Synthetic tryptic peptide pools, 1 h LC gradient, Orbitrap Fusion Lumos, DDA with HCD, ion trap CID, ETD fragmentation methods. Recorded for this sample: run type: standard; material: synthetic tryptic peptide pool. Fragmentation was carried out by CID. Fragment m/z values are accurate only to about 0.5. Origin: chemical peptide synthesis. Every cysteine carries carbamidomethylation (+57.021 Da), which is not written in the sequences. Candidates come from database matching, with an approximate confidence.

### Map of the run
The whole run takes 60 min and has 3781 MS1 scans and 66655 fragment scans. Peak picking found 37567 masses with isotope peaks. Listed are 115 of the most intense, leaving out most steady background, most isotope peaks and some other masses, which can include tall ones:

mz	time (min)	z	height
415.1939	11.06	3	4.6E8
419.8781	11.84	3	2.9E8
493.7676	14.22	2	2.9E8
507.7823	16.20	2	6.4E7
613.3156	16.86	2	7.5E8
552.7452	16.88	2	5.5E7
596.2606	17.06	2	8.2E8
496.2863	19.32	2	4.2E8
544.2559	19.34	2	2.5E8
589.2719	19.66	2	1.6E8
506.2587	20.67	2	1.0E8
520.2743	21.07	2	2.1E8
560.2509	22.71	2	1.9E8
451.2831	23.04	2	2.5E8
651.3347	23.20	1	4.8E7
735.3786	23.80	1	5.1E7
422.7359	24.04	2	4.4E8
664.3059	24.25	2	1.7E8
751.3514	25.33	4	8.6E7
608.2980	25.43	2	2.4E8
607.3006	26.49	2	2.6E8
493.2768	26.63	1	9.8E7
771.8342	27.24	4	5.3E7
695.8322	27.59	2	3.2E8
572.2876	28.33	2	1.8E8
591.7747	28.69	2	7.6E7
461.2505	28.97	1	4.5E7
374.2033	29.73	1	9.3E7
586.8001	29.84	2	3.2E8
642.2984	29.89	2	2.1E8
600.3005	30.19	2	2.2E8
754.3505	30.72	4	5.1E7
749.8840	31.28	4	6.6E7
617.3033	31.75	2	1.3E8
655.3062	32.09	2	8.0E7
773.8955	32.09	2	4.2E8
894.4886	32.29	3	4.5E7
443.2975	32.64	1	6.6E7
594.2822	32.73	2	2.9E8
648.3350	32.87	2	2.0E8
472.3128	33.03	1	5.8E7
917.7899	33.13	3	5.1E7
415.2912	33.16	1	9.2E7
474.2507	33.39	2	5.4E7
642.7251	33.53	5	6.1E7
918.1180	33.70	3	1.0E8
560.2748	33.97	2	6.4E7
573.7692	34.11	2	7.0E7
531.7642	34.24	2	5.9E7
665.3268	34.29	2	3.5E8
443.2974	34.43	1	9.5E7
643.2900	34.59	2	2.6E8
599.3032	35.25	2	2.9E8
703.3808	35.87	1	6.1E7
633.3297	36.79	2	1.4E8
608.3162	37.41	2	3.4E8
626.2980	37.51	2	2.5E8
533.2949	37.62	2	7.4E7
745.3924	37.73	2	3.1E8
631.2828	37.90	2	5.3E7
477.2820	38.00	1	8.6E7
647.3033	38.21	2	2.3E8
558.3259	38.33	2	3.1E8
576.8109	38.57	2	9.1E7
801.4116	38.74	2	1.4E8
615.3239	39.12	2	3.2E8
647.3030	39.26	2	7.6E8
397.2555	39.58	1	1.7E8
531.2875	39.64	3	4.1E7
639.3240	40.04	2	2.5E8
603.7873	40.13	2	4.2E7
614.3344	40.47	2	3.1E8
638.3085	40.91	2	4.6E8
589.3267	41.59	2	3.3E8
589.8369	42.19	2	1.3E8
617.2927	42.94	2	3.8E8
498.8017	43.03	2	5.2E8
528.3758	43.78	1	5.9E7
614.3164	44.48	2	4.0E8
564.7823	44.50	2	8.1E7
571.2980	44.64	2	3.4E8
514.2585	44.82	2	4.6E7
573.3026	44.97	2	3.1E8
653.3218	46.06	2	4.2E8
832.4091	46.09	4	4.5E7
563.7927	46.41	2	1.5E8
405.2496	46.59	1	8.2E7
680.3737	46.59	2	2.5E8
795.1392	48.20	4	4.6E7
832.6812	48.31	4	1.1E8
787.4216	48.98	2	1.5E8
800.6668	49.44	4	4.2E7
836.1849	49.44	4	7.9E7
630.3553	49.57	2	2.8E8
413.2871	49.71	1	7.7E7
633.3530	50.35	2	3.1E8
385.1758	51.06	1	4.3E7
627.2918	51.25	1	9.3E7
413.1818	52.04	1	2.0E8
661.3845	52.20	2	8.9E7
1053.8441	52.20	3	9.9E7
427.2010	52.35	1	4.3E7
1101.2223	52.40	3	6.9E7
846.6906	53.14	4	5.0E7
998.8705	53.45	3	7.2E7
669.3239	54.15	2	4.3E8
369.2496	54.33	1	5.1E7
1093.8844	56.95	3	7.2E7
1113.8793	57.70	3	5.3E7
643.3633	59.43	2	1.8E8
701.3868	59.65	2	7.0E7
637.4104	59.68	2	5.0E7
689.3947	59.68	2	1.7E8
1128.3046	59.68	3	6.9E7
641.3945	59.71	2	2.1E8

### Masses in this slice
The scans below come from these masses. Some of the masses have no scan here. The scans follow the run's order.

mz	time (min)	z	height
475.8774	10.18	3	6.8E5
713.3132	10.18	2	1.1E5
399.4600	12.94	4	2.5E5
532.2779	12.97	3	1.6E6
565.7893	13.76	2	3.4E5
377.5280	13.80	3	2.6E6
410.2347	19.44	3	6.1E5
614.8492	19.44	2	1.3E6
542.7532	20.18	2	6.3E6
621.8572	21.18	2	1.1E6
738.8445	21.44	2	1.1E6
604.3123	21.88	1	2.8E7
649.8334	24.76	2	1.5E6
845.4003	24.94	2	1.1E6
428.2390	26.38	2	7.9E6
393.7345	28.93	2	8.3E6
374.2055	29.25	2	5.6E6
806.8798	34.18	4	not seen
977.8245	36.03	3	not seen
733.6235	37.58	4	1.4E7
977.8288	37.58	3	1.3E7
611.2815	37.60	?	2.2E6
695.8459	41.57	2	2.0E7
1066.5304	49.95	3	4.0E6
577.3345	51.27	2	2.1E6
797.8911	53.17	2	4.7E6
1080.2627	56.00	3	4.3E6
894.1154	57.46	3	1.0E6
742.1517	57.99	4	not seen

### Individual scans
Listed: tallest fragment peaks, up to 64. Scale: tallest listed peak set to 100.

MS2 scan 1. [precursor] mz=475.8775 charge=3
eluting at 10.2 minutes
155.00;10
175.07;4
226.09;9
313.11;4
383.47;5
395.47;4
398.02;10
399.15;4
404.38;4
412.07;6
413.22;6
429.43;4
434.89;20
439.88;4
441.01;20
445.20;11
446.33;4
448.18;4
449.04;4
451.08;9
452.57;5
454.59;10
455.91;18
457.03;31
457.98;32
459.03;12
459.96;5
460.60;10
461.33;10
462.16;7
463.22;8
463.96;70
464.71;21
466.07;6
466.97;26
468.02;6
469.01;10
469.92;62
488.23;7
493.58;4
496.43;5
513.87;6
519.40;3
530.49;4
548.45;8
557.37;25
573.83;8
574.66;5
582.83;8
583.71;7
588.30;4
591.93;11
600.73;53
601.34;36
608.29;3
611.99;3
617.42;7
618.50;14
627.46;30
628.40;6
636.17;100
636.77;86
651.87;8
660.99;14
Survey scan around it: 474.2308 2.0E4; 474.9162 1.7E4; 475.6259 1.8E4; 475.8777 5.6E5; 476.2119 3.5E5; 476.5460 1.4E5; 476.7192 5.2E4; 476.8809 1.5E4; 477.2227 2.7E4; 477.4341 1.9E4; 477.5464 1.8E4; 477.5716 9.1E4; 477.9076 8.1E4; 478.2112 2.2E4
Fragment assignments:
mz,ion
488.23,y5
601.34,y6
445.20,y8²⁺
513.87,y9²⁺
557.37,y10²⁺
600.73,y11²⁺
636.17,y12²⁺
457.03,y13³⁺
155.00,b2
226.09,b3
313.11,b4
660.99,b13²⁺
441.01,b13³⁺
175.07,y2-H2O
591.93,y11-H2O²⁺
627.46,y12-H2O²⁺
651.87,b13-H2O²⁺
Candidates:
1. GPASSHCQLAHSSS (confidence 99%)

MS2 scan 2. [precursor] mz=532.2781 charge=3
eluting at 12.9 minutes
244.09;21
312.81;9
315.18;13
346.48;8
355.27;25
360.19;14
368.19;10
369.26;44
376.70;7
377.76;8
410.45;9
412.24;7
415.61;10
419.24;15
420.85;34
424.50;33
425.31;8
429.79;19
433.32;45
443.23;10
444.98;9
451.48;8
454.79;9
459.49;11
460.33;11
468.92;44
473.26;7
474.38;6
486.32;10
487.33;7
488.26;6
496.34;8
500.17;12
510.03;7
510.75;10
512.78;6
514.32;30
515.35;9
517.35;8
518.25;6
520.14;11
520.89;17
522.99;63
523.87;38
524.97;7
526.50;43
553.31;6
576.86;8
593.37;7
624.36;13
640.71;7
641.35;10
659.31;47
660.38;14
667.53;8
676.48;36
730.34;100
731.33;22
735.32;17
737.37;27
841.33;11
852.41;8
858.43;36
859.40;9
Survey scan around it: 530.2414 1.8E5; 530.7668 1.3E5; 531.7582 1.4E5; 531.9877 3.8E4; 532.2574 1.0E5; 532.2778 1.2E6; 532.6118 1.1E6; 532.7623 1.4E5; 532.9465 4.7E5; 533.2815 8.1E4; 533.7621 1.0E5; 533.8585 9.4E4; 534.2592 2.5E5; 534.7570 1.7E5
Fragment assignments:
mz,ion
244.09,y2
315.18,y3
443.23,y4
659.31,y6
730.34,y7
858.43,y8
429.79,y8²⁺
486.32,y9²⁺
553.31,b5
624.36,b6
737.37,b7
369.26,b7²⁺
433.32,b8²⁺
468.92,b9²⁺
576.86,b11²⁺
640.71,b12²⁺
676.48,b13²⁺
512.78,y10-H2O²⁺
360.19,b7-H2O²⁺
667.53,b13-H2O²⁺
312.81,b6²⁺ or b9³⁺
526.50,precursor-H2O³⁺
660.38,y6 13C
731.33,y7 13C
859.40,y8 13C
Candidates:
1. HKTGEALQAESQAPK (confidence 99%)

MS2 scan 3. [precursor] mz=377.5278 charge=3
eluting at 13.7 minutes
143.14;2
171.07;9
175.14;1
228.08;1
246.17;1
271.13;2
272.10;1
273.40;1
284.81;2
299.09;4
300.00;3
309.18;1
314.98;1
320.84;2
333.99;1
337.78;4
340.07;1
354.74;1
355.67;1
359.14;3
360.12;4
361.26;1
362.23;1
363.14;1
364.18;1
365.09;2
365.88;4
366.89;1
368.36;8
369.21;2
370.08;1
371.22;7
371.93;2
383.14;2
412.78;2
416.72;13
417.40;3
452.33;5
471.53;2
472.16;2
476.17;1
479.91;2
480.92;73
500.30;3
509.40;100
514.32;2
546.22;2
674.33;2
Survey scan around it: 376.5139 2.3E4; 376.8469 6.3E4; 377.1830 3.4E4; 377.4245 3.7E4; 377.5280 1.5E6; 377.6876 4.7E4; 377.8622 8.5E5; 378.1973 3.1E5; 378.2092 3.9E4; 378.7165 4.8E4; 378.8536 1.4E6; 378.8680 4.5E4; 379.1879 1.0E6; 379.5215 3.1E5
Fragment assignments:
mz,ion
674.33,y6
337.78,y6²⁺
416.72,y8²⁺
452.33,y9²⁺
480.92,y10²⁺
509.40,y11²⁺
171.07,b2
299.09,b4
500.30,y11-H2O²⁺
368.36,b5-H2O
271.13,a4
369.21,b5-H2O 13C
Candidates:
1. LGGASAGAYHAR (confidence 99%)

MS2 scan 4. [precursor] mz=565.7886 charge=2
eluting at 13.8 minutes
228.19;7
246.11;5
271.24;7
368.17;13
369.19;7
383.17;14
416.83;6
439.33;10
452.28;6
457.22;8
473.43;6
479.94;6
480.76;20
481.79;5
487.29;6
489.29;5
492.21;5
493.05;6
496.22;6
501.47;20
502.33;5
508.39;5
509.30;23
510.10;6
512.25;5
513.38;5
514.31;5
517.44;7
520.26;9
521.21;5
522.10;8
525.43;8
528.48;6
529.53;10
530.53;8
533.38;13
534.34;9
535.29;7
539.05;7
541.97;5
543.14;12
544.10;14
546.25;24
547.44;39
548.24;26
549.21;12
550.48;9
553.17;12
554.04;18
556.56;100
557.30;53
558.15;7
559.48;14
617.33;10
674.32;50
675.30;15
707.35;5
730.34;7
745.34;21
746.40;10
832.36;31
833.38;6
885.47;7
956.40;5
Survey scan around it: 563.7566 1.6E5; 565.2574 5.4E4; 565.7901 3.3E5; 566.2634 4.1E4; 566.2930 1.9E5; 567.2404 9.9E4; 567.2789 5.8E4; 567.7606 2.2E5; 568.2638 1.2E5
Same neutral mass as scan 3, in a different charge state and at about the same time. Recurring here: scan 3's y6, y8²⁺, y9²⁺, y10²⁺ and y11²⁺.
Fragment assignments:
mz,ion
246.11,y2
383.17,y3
546.25,y4
617.33,y5
674.32,y6
745.34,y7
832.36,y8
416.83,y8²⁺
452.28,y9²⁺
480.76,y10²⁺
509.30,y11²⁺
457.22,b6
514.31,b7
956.40,b11
368.17,b5-H2O
496.22,b7-H2O
730.34,b9-H2O
271.24,a4
556.56,precursor-H2O²⁺
675.30,y6 13C
746.40,y7 13C
833.38,y8 13C
Candidates:
1. LGGASAGAYHAR (confidence 99%)

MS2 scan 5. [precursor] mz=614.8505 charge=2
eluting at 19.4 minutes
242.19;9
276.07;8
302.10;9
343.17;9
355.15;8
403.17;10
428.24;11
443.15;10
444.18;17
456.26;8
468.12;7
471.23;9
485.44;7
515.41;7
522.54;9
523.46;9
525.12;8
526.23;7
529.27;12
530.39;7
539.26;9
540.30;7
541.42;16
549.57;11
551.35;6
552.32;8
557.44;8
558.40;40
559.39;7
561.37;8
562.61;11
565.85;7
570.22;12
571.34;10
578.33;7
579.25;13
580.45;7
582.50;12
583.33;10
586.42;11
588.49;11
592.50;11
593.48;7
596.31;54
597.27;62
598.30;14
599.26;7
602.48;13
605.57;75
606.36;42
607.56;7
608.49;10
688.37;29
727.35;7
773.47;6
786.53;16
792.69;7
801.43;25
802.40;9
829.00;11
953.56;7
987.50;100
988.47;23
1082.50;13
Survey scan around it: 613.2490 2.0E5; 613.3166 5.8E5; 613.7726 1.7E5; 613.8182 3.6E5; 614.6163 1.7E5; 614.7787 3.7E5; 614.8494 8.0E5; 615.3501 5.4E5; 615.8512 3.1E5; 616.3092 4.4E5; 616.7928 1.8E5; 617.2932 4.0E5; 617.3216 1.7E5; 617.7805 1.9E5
Fragment assignments:
mz,ion
276.07,y2
688.37,y6
801.43,y7
987.50,y9
558.40,y10²⁺
242.19,b2
428.24,b4
541.42,b5
953.56,b9
1082.50,b10
605.57,precursor-H2O²⁺
802.40,y7 13C
988.47,y9 13C
Candidates:
1. IKGEIGNQLEK (confidence 99%)

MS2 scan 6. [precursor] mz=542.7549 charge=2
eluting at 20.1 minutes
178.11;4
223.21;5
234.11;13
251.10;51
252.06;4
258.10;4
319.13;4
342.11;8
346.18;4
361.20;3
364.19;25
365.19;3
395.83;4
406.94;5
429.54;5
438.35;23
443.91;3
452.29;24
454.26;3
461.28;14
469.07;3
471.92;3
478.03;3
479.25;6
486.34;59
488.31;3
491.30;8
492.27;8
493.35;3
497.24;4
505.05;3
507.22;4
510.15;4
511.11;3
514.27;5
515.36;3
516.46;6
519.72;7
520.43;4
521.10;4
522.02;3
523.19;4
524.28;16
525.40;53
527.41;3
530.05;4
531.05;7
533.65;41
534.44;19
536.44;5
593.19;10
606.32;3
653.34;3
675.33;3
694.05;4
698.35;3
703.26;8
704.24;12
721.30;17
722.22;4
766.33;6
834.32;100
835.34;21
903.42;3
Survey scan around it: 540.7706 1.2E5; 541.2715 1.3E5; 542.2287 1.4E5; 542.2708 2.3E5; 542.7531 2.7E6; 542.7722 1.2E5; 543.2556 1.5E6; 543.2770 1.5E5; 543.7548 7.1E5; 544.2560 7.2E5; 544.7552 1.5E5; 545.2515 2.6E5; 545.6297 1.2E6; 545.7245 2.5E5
Fragment assignments:
mz,ion
319.13,y2
479.25,y3
593.19,y4
721.30,y5
834.32,y6
486.34,y7²⁺
251.10,b2
364.19,b3
492.27,b4
606.32,b5
766.33,b6
903.42,b7
452.29,b7²⁺
703.26,y5-H2O
704.24,y5-NH3
234.11,b2-NH3
346.18,b3-H2O
223.21,a2
533.65,precursor-H2O²⁺
365.19,b3 13C
493.35,b4 13C
722.22,y5 13C
835.34,y6 13C
Candidates:
1. LHLQNCHY (confidence 99%)

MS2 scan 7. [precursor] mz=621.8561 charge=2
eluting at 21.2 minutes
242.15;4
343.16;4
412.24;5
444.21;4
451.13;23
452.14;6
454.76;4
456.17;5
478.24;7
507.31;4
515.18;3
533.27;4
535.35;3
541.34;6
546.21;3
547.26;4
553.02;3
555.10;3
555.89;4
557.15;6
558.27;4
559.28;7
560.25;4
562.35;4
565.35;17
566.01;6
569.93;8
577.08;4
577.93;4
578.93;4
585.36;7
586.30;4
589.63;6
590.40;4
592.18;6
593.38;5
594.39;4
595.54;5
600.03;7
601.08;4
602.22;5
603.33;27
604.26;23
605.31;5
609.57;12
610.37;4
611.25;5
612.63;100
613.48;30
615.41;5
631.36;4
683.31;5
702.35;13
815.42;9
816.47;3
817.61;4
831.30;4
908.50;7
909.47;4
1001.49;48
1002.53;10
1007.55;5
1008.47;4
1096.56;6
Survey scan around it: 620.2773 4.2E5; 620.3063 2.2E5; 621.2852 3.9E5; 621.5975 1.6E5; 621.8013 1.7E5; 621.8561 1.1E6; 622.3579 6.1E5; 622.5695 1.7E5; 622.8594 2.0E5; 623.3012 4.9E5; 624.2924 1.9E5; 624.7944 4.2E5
Fragment assignments:
mz,ion
631.36,y5
702.35,y6
815.42,y7
1001.49,y9
565.35,y10²⁺
242.15,b2
541.34,b5
1096.56,b10
612.63,precursor-H2O²⁺
816.47,y7 13C
1002.53,y9 13C
Candidates:
1. IKGEIANQLEK (confidence 99%)

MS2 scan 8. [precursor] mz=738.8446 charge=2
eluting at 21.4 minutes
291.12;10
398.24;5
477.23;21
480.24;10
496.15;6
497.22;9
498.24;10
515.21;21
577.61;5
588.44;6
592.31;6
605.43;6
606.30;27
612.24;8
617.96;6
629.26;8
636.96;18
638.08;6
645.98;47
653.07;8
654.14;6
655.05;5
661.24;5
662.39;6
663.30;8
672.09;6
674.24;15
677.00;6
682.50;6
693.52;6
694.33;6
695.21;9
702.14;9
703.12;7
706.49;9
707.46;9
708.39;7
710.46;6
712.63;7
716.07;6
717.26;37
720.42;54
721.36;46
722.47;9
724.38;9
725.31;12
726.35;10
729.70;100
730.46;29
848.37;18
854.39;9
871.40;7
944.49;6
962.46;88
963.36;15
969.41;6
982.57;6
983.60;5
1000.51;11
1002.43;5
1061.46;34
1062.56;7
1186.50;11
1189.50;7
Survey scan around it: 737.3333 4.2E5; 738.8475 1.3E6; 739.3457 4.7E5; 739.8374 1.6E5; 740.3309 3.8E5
Fragment assignments:
mz,ion
291.12,y3
477.23,y5
606.30,y6
848.37,y8
962.46,y9
1061.46,y10
1189.50,y11
645.98,y12²⁺
710.46,y13²⁺
515.21,b5
629.26,b6
871.40,b8
1000.51,b9
1186.50,b11
944.49,y9-H2O
636.96,y12-H2O²⁺
398.24,b4-H2O
497.22,b5-H2O
498.24,b5-NH3
612.24,b6-NH3
724.38,b7-H2O
725.31,b7-NH3
854.39,b8-NH3
982.57,b9-H2O
729.70,precursor-H2O²⁺
963.36,y9 13C
1062.56,y10 13C
Candidates:
1. GETQVNLEEGESGK (confidence 99%)

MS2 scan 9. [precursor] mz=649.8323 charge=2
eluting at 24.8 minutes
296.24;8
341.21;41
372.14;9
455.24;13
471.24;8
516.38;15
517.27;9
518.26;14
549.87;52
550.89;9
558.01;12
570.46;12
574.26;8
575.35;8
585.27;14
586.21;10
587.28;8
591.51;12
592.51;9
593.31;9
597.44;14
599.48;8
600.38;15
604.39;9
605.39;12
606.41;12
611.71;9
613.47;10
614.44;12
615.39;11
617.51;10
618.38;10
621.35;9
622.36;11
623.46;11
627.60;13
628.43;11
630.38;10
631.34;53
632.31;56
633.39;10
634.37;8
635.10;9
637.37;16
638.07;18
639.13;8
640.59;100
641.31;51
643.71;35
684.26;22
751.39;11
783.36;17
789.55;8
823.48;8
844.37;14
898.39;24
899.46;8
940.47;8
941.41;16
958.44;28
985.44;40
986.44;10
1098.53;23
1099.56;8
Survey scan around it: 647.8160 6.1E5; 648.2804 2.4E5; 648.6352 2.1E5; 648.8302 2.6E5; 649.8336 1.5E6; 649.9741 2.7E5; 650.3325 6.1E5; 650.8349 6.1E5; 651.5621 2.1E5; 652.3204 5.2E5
Fragment assignments:
mz,ion
341.21,y3
455.24,y4
684.26,y6
783.36,y7
898.39,y8
985.44,y9
1098.53,y10
549.87,y10²⁺
600.38,y11²⁺
516.38,b5
844.37,b8
958.44,b9
296.24,b3-H2O
940.47,b9-H2O
941.41,b9-NH3
640.59,precursor-H2O²⁺
899.46,y8 13C
986.44,y9 13C
1099.56,y10 13C
Candidates:
1. VTLSDVNDNPPK (confidence 99%)

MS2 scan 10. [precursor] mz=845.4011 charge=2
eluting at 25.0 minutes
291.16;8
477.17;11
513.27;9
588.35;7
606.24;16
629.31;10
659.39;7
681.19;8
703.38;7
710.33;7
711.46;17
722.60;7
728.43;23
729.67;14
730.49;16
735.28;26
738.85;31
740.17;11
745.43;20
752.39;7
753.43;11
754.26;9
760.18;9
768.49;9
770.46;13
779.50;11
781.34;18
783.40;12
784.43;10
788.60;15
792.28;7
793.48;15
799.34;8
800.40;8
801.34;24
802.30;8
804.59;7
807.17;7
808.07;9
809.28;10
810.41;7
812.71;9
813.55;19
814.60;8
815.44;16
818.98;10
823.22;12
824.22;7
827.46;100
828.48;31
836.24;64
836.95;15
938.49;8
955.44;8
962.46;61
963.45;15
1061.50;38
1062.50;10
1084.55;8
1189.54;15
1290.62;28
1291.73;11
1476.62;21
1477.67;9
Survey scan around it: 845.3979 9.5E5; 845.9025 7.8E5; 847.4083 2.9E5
Relative to scan 8, the neutral mass is about 213.11 Da heavier. Recurring here: scan 8's y3, y5, y6, y9, y10 and y11. Shifted by that mass: scan 8's b5 to 728.43 (b7 here), b8 to 1084.55 (b10 here).
Fragment assignments:
mz,ion
291.16,y3
477.17,y5
606.24,y6
735.28,y7
962.46,y9
1061.50,y10
1189.54,y11
1290.62,y12
1476.62,y14
738.85,y14²⁺
788.60,y15²⁺
629.31,b6
728.43,b7
955.44,b9
1084.55,b10
588.35,y6-H2O
779.50,y15-H2O²⁺
711.46,b7-NH3
938.49,b9-NH3
836.24,precursor-H2O²⁺
963.45,y9 13C
1062.50,y10 13C
1291.73,y12 13C
1477.67,y14 13C
Candidates:
1. NVGETQVNLEEGESGK (confidence 99%)

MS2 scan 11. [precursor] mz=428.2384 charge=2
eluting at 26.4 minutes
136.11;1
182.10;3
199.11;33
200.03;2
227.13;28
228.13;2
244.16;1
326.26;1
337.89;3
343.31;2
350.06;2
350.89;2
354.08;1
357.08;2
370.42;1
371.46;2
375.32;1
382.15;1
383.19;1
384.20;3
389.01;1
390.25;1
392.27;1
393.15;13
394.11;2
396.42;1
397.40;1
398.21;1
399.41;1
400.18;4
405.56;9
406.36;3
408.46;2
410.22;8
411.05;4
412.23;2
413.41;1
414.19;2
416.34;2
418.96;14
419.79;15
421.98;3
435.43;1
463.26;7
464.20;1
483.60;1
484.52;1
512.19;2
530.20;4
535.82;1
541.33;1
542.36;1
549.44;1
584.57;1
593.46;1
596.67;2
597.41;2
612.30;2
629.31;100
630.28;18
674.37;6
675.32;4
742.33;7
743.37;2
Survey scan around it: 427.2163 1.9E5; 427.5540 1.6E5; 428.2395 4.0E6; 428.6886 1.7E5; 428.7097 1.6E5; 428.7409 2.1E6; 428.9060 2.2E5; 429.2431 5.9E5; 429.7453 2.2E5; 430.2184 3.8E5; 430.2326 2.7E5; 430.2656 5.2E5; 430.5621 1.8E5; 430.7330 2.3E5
Fragment assignments:
mz,ion
182.10,y1
393.15,y3
530.20,y4
629.31,y5
742.33,y6
227.13,b2
463.26,b4
674.37,b6
512.19,y4-H2O
199.11,a2
418.96,precursor-H2O²⁺
394.11,y3 13C
464.20,b4 13C
630.28,y5 13C
743.37,y6 13C
Candidates:
1. IIVHPNY (confidence 50%)
2. LIVHNPY (confidence 25%)
3. ILKM(ox)TAY (confidence 20%)
More than one sequence is compatible with the scan.

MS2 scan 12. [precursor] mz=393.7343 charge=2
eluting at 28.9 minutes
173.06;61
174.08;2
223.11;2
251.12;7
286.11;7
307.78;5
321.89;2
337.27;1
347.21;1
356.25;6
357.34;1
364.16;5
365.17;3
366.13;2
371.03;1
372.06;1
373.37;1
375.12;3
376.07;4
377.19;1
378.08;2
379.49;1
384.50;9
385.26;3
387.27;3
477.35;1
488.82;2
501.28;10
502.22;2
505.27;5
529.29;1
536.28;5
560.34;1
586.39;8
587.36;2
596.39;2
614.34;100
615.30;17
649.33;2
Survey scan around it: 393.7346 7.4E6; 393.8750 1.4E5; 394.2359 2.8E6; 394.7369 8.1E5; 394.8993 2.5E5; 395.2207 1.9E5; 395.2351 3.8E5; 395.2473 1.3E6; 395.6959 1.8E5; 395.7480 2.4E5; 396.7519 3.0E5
Fragment assignments:
mz,ion
173.06,y2
286.11,y3
536.28,y5
251.12,b2
364.16,b3
501.28,b4
614.34,b5
586.39,a5
384.50,precursor-H2O²⁺
502.22,b4 13C
615.30,b5 13C
Candidates:
1. HLLHLPG (confidence 99%)

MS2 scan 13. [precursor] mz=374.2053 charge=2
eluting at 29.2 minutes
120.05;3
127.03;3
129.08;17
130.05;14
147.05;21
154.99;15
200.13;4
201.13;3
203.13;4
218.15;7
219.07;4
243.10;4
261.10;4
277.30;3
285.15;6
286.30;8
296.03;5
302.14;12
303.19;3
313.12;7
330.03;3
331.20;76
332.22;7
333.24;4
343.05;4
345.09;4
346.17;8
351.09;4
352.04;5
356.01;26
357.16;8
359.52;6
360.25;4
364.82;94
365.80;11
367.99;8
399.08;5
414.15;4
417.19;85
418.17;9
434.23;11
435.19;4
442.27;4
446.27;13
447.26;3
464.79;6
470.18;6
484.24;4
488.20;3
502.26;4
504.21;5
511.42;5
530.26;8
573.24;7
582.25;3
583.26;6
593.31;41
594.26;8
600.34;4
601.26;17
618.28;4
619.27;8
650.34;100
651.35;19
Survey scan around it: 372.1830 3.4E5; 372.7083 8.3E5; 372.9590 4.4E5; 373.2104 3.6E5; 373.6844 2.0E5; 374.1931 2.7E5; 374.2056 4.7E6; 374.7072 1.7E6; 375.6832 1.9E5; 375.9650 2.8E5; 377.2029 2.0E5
Fragment assignments:
mz,ion
147.05,y1
218.15,y2
331.20,y3
446.27,y4
593.31,y5
650.34,y6
154.99,b2
302.14,b3
417.19,b4
530.26,b5
601.26,b6
129.08,y1-H2O
200.13,y2-H2O
399.08,b4-H2O
583.26,b6-H2O
127.03,a2
364.82,precursor-H2O²⁺
120.05,Imm-F
418.17,b4 13C
447.26,y4 13C
594.26,y5 13C
651.35,y6 13C
Candidates:
1. PGFDLAK (confidence 99%)

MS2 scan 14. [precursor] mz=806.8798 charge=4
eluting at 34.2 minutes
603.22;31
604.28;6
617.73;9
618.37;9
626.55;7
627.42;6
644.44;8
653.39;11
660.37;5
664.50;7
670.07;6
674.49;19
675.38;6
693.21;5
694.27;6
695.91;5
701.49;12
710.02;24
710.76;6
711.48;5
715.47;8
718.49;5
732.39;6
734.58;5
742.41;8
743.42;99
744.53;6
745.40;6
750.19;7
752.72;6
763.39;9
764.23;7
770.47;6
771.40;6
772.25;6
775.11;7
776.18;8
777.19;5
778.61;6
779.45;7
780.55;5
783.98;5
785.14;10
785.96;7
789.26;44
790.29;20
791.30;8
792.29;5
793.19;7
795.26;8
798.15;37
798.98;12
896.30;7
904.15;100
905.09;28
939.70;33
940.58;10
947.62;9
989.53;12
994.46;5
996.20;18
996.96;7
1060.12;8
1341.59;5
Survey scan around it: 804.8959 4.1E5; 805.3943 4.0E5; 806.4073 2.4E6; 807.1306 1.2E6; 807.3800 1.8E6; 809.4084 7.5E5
Fragment assignments:
mz,ion
795.26,y8
670.07,y14²⁺
734.58,y15²⁺
904.15,y18²⁺
603.22,y18³⁺
939.70,y19²⁺
996.20,y20²⁺
1060.12,y21²⁺
989.53,y27³⁺
617.73,b9²⁺
674.49,b10²⁺
710.02,b11²⁺
798.15,y23³⁺ or y16²⁺
Candidates:
1. MQYLHCCLQIAPNQEGMVQAGGQGHGLAR (confidence 90%)

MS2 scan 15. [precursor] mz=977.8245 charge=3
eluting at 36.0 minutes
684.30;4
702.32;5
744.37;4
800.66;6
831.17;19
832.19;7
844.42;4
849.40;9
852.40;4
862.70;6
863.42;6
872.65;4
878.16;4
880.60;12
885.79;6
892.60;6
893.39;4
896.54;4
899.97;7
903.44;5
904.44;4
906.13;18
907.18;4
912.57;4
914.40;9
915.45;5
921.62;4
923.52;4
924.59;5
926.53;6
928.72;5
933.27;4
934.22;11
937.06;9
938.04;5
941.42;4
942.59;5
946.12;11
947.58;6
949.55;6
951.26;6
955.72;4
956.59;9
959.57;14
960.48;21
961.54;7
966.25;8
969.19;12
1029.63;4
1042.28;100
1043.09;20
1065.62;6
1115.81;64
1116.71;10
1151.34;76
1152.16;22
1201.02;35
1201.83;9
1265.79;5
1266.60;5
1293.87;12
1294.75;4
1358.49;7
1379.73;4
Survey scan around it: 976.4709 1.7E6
Fragment assignments:
mz,ion
880.60,y15²⁺
937.06,y16²⁺
1042.28,y18²⁺
1115.81,y19²⁺
1151.34,y20²⁺
1201.02,y21²⁺
849.40,b8
946.12,b9
1358.49,b13
934.22,b17²⁺
831.17,b8-H2O or y14²⁺
Candidates:
1. DEGTEVAFPLLVSHRSQPQQPSQPQR (confidence 90%)

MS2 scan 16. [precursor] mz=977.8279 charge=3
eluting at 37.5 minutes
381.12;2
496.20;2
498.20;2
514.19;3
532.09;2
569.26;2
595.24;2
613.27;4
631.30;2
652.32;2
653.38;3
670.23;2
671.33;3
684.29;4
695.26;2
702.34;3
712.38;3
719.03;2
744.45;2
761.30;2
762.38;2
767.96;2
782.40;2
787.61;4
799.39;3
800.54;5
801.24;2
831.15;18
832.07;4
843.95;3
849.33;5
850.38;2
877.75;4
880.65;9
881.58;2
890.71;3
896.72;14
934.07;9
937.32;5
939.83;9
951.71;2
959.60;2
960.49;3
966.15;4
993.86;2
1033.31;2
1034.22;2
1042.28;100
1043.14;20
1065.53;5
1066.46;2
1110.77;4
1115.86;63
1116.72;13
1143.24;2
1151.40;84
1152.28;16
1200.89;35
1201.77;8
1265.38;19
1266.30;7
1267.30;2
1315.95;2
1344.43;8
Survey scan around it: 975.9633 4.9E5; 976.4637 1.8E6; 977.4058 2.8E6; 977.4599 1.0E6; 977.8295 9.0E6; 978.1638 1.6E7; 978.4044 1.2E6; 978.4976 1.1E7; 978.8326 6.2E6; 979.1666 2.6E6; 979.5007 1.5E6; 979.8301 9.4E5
The same precursor as scan 15. Shared peaks include that scan's b8, b17²⁺, y15²⁺, y16²⁺, y18²⁺, y19²⁺, y20²⁺ and y21²⁺.
Fragment assignments:
mz,ion
712.38,y6
1065.53,y9
719.03,y12²⁺
787.61,y13²⁺
831.15,y14²⁺
880.65,y15²⁺
937.32,y16²⁺
1042.28,y18²⁺
1115.86,y19²⁺
1151.40,y20²⁺
1200.89,y21²⁺
1265.38,y22²⁺
843.95,y22³⁺
1344.43,y24²⁺
896.72,y24³⁺
939.83,y25³⁺
631.30,b6
702.34,b7
849.33,b8
934.07,b17²⁺
1110.77,b20²⁺
514.19,b5-H2O
613.27,b6-H2O
684.29,b7-H2O
850.38,b8 13C
1066.46,y9 13C
Candidates:
1. DEGTEVAFPLLVSHRSQPQQPSQPQR (confidence 99%)

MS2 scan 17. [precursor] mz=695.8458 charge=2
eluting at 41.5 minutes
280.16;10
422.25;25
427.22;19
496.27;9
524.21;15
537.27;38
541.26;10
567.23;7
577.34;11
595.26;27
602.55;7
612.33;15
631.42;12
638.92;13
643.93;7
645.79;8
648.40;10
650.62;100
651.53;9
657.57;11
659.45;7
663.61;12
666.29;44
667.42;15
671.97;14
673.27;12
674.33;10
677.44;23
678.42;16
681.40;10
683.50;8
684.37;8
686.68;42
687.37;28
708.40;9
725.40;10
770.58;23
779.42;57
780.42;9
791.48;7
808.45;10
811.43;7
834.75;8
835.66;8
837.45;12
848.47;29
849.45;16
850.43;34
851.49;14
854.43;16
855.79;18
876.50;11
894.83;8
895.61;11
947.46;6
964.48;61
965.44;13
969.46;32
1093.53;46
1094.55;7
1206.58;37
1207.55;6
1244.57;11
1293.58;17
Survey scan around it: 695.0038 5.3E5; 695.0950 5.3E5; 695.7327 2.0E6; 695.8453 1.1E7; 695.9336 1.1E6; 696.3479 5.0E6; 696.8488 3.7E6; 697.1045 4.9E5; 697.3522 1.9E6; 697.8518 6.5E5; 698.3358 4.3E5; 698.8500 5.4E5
Fragment assignments:
mz,ion
422.25,y3
537.27,y4
666.29,y5
779.42,y6
850.43,y7
964.48,y8
1093.53,y9
1206.58,y10
1293.58,y11
427.22,b4
541.26,b5
612.33,b6
725.40,b7
854.43,b8
969.46,b9
1244.57,b11
648.40,y5-H2O
947.46,y8-NH3
280.16,b3-H2O
524.21,b5-NH3
595.26,b6-NH3
708.40,b7-NH3
837.45,b8-NH3
686.68,precursor-H2O²⁺
667.42,y5 13C
780.42,y6 13C
851.49,y7 13C
965.44,y8 13C
1094.55,y9 13C
1207.55,y10 13C
Candidates:
1. PSIENALEDFQK (confidence 99%)

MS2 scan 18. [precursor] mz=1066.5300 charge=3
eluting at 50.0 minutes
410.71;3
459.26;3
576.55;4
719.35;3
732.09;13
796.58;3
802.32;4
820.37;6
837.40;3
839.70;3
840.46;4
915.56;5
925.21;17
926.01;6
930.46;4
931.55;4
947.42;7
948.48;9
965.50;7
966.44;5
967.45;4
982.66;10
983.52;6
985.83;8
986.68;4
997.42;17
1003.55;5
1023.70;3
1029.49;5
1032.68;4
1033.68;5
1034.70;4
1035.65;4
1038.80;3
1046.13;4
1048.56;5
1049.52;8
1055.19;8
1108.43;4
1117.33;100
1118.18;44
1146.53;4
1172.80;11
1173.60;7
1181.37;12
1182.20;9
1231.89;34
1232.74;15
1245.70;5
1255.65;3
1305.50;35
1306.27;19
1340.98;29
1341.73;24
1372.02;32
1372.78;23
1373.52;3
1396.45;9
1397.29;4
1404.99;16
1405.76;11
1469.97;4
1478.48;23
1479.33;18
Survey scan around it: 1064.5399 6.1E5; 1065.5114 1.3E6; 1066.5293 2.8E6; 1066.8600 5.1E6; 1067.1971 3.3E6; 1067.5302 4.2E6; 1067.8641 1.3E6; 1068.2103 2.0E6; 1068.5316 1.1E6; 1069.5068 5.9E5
Fragment assignments:
mz,ion
732.09,y13²⁺
796.58,y14²⁺
925.21,y17²⁺
982.66,y18²⁺
1117.33,y21²⁺
1181.37,y22²⁺
1231.89,y23²⁺
1305.50,y24²⁺
1340.98,y25²⁺
1404.99,y26²⁺
1478.48,y27²⁺
837.40,b7
915.56,y8-H2O
719.35,b6-NH3
947.42,b8-H2O
948.48,b8-NH3
Candidates:
1. NQFQAFTQPATDGLSEPDVFAIAPFRSSR (confidence 99%)

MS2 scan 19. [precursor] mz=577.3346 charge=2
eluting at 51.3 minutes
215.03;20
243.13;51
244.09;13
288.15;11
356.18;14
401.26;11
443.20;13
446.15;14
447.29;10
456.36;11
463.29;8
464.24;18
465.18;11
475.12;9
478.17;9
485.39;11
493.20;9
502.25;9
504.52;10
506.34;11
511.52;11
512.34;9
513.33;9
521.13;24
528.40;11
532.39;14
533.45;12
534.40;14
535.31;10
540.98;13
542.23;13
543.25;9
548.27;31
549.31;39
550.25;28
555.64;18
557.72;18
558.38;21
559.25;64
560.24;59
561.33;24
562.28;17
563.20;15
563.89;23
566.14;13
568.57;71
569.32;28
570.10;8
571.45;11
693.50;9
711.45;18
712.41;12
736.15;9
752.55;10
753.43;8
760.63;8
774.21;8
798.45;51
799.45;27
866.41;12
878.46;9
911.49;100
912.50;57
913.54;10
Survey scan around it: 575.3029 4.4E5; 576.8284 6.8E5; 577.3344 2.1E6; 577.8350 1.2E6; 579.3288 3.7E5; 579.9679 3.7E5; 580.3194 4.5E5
Fragment assignments:
mz,ion
288.15,y2
401.26,y3
548.27,y4
711.45,y5
798.45,y6
911.49,y7
456.36,y7²⁺
243.13,b2
356.18,b3
443.20,b4
866.41,b7
568.57,precursor-H2O²⁺
799.45,y6 13C
912.50,y7 13C
Candidates:
1. LEISYFLLR (confidence 99%)

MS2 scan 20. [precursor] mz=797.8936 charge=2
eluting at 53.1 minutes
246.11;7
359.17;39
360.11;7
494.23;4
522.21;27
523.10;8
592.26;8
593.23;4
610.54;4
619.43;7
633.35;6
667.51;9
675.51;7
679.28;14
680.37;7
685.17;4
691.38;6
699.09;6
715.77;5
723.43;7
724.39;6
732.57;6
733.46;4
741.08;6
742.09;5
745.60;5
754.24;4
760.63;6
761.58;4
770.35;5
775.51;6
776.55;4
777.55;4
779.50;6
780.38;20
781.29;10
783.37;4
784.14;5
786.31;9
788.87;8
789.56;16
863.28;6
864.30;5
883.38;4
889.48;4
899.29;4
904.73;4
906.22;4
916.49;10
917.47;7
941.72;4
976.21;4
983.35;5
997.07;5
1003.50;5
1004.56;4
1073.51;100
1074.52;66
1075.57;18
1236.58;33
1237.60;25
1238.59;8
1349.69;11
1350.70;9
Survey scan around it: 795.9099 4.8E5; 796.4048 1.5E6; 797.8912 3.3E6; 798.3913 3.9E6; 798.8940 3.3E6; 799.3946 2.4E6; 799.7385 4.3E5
Fragment assignments:
mz,ion
592.26,y4
679.28,y5
1073.51,y9
1236.58,y10
1349.69,y11
675.51,y11²⁺
246.11,b2
359.17,b3
522.21,b4
916.49,b8
1003.50,b9
786.31,b7-NH3
494.23,a4
788.87,precursor-H2O²⁺
360.11,b3 13C
523.10,b4 13C
593.23,y4 13C
680.37,y5 13C
1074.52,y9 13C
1237.60,y10 13C
1350.70,y11 13C
Candidates:
1. NMLYPLALSYLCH (confidence 60%)
2. NMLYPLALSYICH (confidence 40%)
Mass alone cannot separate the I and L versions.

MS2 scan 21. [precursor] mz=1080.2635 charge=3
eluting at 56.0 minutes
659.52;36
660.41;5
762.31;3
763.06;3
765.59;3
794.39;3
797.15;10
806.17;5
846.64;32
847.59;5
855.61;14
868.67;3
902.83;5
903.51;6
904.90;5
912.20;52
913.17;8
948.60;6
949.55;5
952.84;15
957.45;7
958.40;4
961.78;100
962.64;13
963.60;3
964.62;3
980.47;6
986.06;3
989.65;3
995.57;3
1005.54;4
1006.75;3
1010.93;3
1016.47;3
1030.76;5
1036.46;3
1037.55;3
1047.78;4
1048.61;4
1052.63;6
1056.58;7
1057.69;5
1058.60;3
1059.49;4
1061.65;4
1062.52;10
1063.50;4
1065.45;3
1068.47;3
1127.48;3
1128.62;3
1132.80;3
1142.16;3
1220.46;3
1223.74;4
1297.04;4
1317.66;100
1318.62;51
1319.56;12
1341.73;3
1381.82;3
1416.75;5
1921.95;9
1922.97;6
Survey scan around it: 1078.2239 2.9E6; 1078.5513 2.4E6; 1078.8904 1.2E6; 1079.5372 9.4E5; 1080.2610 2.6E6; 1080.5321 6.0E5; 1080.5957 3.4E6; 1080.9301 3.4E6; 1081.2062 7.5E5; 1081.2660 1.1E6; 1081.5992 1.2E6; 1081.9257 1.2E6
Fragment assignments:
mz,ion
1052.63,y9
1317.66,y12
659.52,y12²⁺
1416.75,y13
765.59,y14²⁺
1223.74,b11
855.61,b16²⁺
912.20,b17²⁺
1921.95,b18
961.78,b18²⁺
794.39,y7-NH3
797.15,b15-H2O²⁺
846.64,b16-H2O²⁺
952.84,b18-H2O²⁺
1318.62,y12 13C
1922.97,b18 13C
Candidates:
1. LLIALLESNQQKDGSVLVPPALQSYLGTDR (confidence 90%)

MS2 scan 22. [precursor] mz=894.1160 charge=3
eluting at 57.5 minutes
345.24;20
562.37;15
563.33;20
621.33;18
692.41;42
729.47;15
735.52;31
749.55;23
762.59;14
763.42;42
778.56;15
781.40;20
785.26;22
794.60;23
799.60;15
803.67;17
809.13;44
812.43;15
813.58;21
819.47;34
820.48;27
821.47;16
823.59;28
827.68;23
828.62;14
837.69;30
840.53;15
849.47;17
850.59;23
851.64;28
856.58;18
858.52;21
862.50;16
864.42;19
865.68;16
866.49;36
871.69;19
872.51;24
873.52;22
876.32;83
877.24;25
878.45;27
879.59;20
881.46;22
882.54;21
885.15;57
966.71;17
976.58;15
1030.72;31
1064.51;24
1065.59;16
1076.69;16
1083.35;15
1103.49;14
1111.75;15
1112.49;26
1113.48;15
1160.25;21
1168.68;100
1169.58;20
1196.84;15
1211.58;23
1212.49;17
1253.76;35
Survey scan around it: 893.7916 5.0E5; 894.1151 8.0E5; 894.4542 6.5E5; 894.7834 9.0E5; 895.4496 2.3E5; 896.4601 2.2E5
Fragment assignments:
mz,ion
345.24,y3
749.55,y6
878.45,y7
1064.51,y8
1211.58,y9
881.46,b9
1112.49,b12
735.52,b15²⁺
809.13,b16²⁺
966.71,b18²⁺
1168.68,b21²⁺
1253.76,b23²⁺
819.47,y13-H2O²⁺
864.42,b9-NH3
621.33,y5 or b7
1030.72,y17²⁺ or b19²⁺
1065.59,y8 13C
1113.48,b12 13C
1212.49,y9 13C
Candidates:
1. GQAGVHAYPSGSPFLFWEQYLGLR (confidence 99%)

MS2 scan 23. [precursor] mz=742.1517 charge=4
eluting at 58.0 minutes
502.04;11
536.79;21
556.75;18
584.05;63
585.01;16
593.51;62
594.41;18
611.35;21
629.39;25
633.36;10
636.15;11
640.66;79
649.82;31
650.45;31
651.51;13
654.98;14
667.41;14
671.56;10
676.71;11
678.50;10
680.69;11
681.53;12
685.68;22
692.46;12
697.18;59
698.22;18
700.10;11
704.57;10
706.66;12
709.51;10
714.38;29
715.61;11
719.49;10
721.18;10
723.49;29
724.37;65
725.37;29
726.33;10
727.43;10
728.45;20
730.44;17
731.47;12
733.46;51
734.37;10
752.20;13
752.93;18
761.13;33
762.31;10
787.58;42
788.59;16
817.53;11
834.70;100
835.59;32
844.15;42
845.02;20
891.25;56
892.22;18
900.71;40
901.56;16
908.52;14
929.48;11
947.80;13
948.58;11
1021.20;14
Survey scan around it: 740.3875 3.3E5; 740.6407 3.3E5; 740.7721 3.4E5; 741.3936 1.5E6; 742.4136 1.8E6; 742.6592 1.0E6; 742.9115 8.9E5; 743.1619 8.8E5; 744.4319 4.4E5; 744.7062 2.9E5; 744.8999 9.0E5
Fragment assignments:
mz,ion
584.05,y10²⁺
761.13,y13²⁺
834.70,y14²⁺
891.25,y15²⁺
947.80,y16²⁺
1021.20,y17²⁺
593.51,b11²⁺
649.82,b12²⁺
723.49,b13²⁺
787.58,b14²⁺
844.15,b15²⁺
900.71,b16²⁺
Candidates:
1. PPLHGPPNDFLIFQIIPLHSLSIM(ox)PR (confidence 90%)

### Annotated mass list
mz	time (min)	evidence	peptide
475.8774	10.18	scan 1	GPASSHCQLAHSSS
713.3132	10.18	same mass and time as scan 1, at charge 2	GPASSHCQLAHSSS
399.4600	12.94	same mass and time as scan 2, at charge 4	HKTGEALQAESQAPK
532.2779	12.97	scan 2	HKTGEALQAESQAPK
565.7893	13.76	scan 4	LGGASAGAYHAR
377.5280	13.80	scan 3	LGGASAGAYHAR
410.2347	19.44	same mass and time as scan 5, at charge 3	IKGEIGNQLEK
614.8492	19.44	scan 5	IKGEIGNQLEK
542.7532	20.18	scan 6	LHLQNCHY
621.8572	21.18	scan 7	IKGEIANQLEK
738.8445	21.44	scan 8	GETQVNLEEGESGK
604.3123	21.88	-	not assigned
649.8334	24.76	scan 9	VTLSDVNDNPPK
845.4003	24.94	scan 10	NVGETQVNLEEGESGK
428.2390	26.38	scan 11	IIVHPNY (uncertain)
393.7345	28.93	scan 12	HLLHLPG
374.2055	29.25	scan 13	PGFDLAK
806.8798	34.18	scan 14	MQYLHCCLQIAPNQEGMVQAGGQGHGLAR
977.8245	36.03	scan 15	DEGTEVAFPLLVSHRSQPQQPSQPQR
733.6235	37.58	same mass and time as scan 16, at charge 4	DEGTEVAFPLLVSHRSQPQQPSQPQR
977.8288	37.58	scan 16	DEGTEVAFPLLVSHRSQPQQPSQPQR
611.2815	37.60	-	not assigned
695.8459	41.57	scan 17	PSIENALEDFQK
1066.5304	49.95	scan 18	NQFQAFTQPATDGLSEPDVFAIAPFRSSR
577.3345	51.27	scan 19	LEISYFLLR
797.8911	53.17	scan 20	NMLYPLALSYLCH (I or L uncertain)
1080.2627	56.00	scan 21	LLIALLESNQQKDGSVLVPPALQSYLGTDR
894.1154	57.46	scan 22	GQAGVHAYPSGSPFLFWEQYLGLR
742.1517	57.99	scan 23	PPLHGPPNDFLIFQIIPLHSLSIM(ox)PR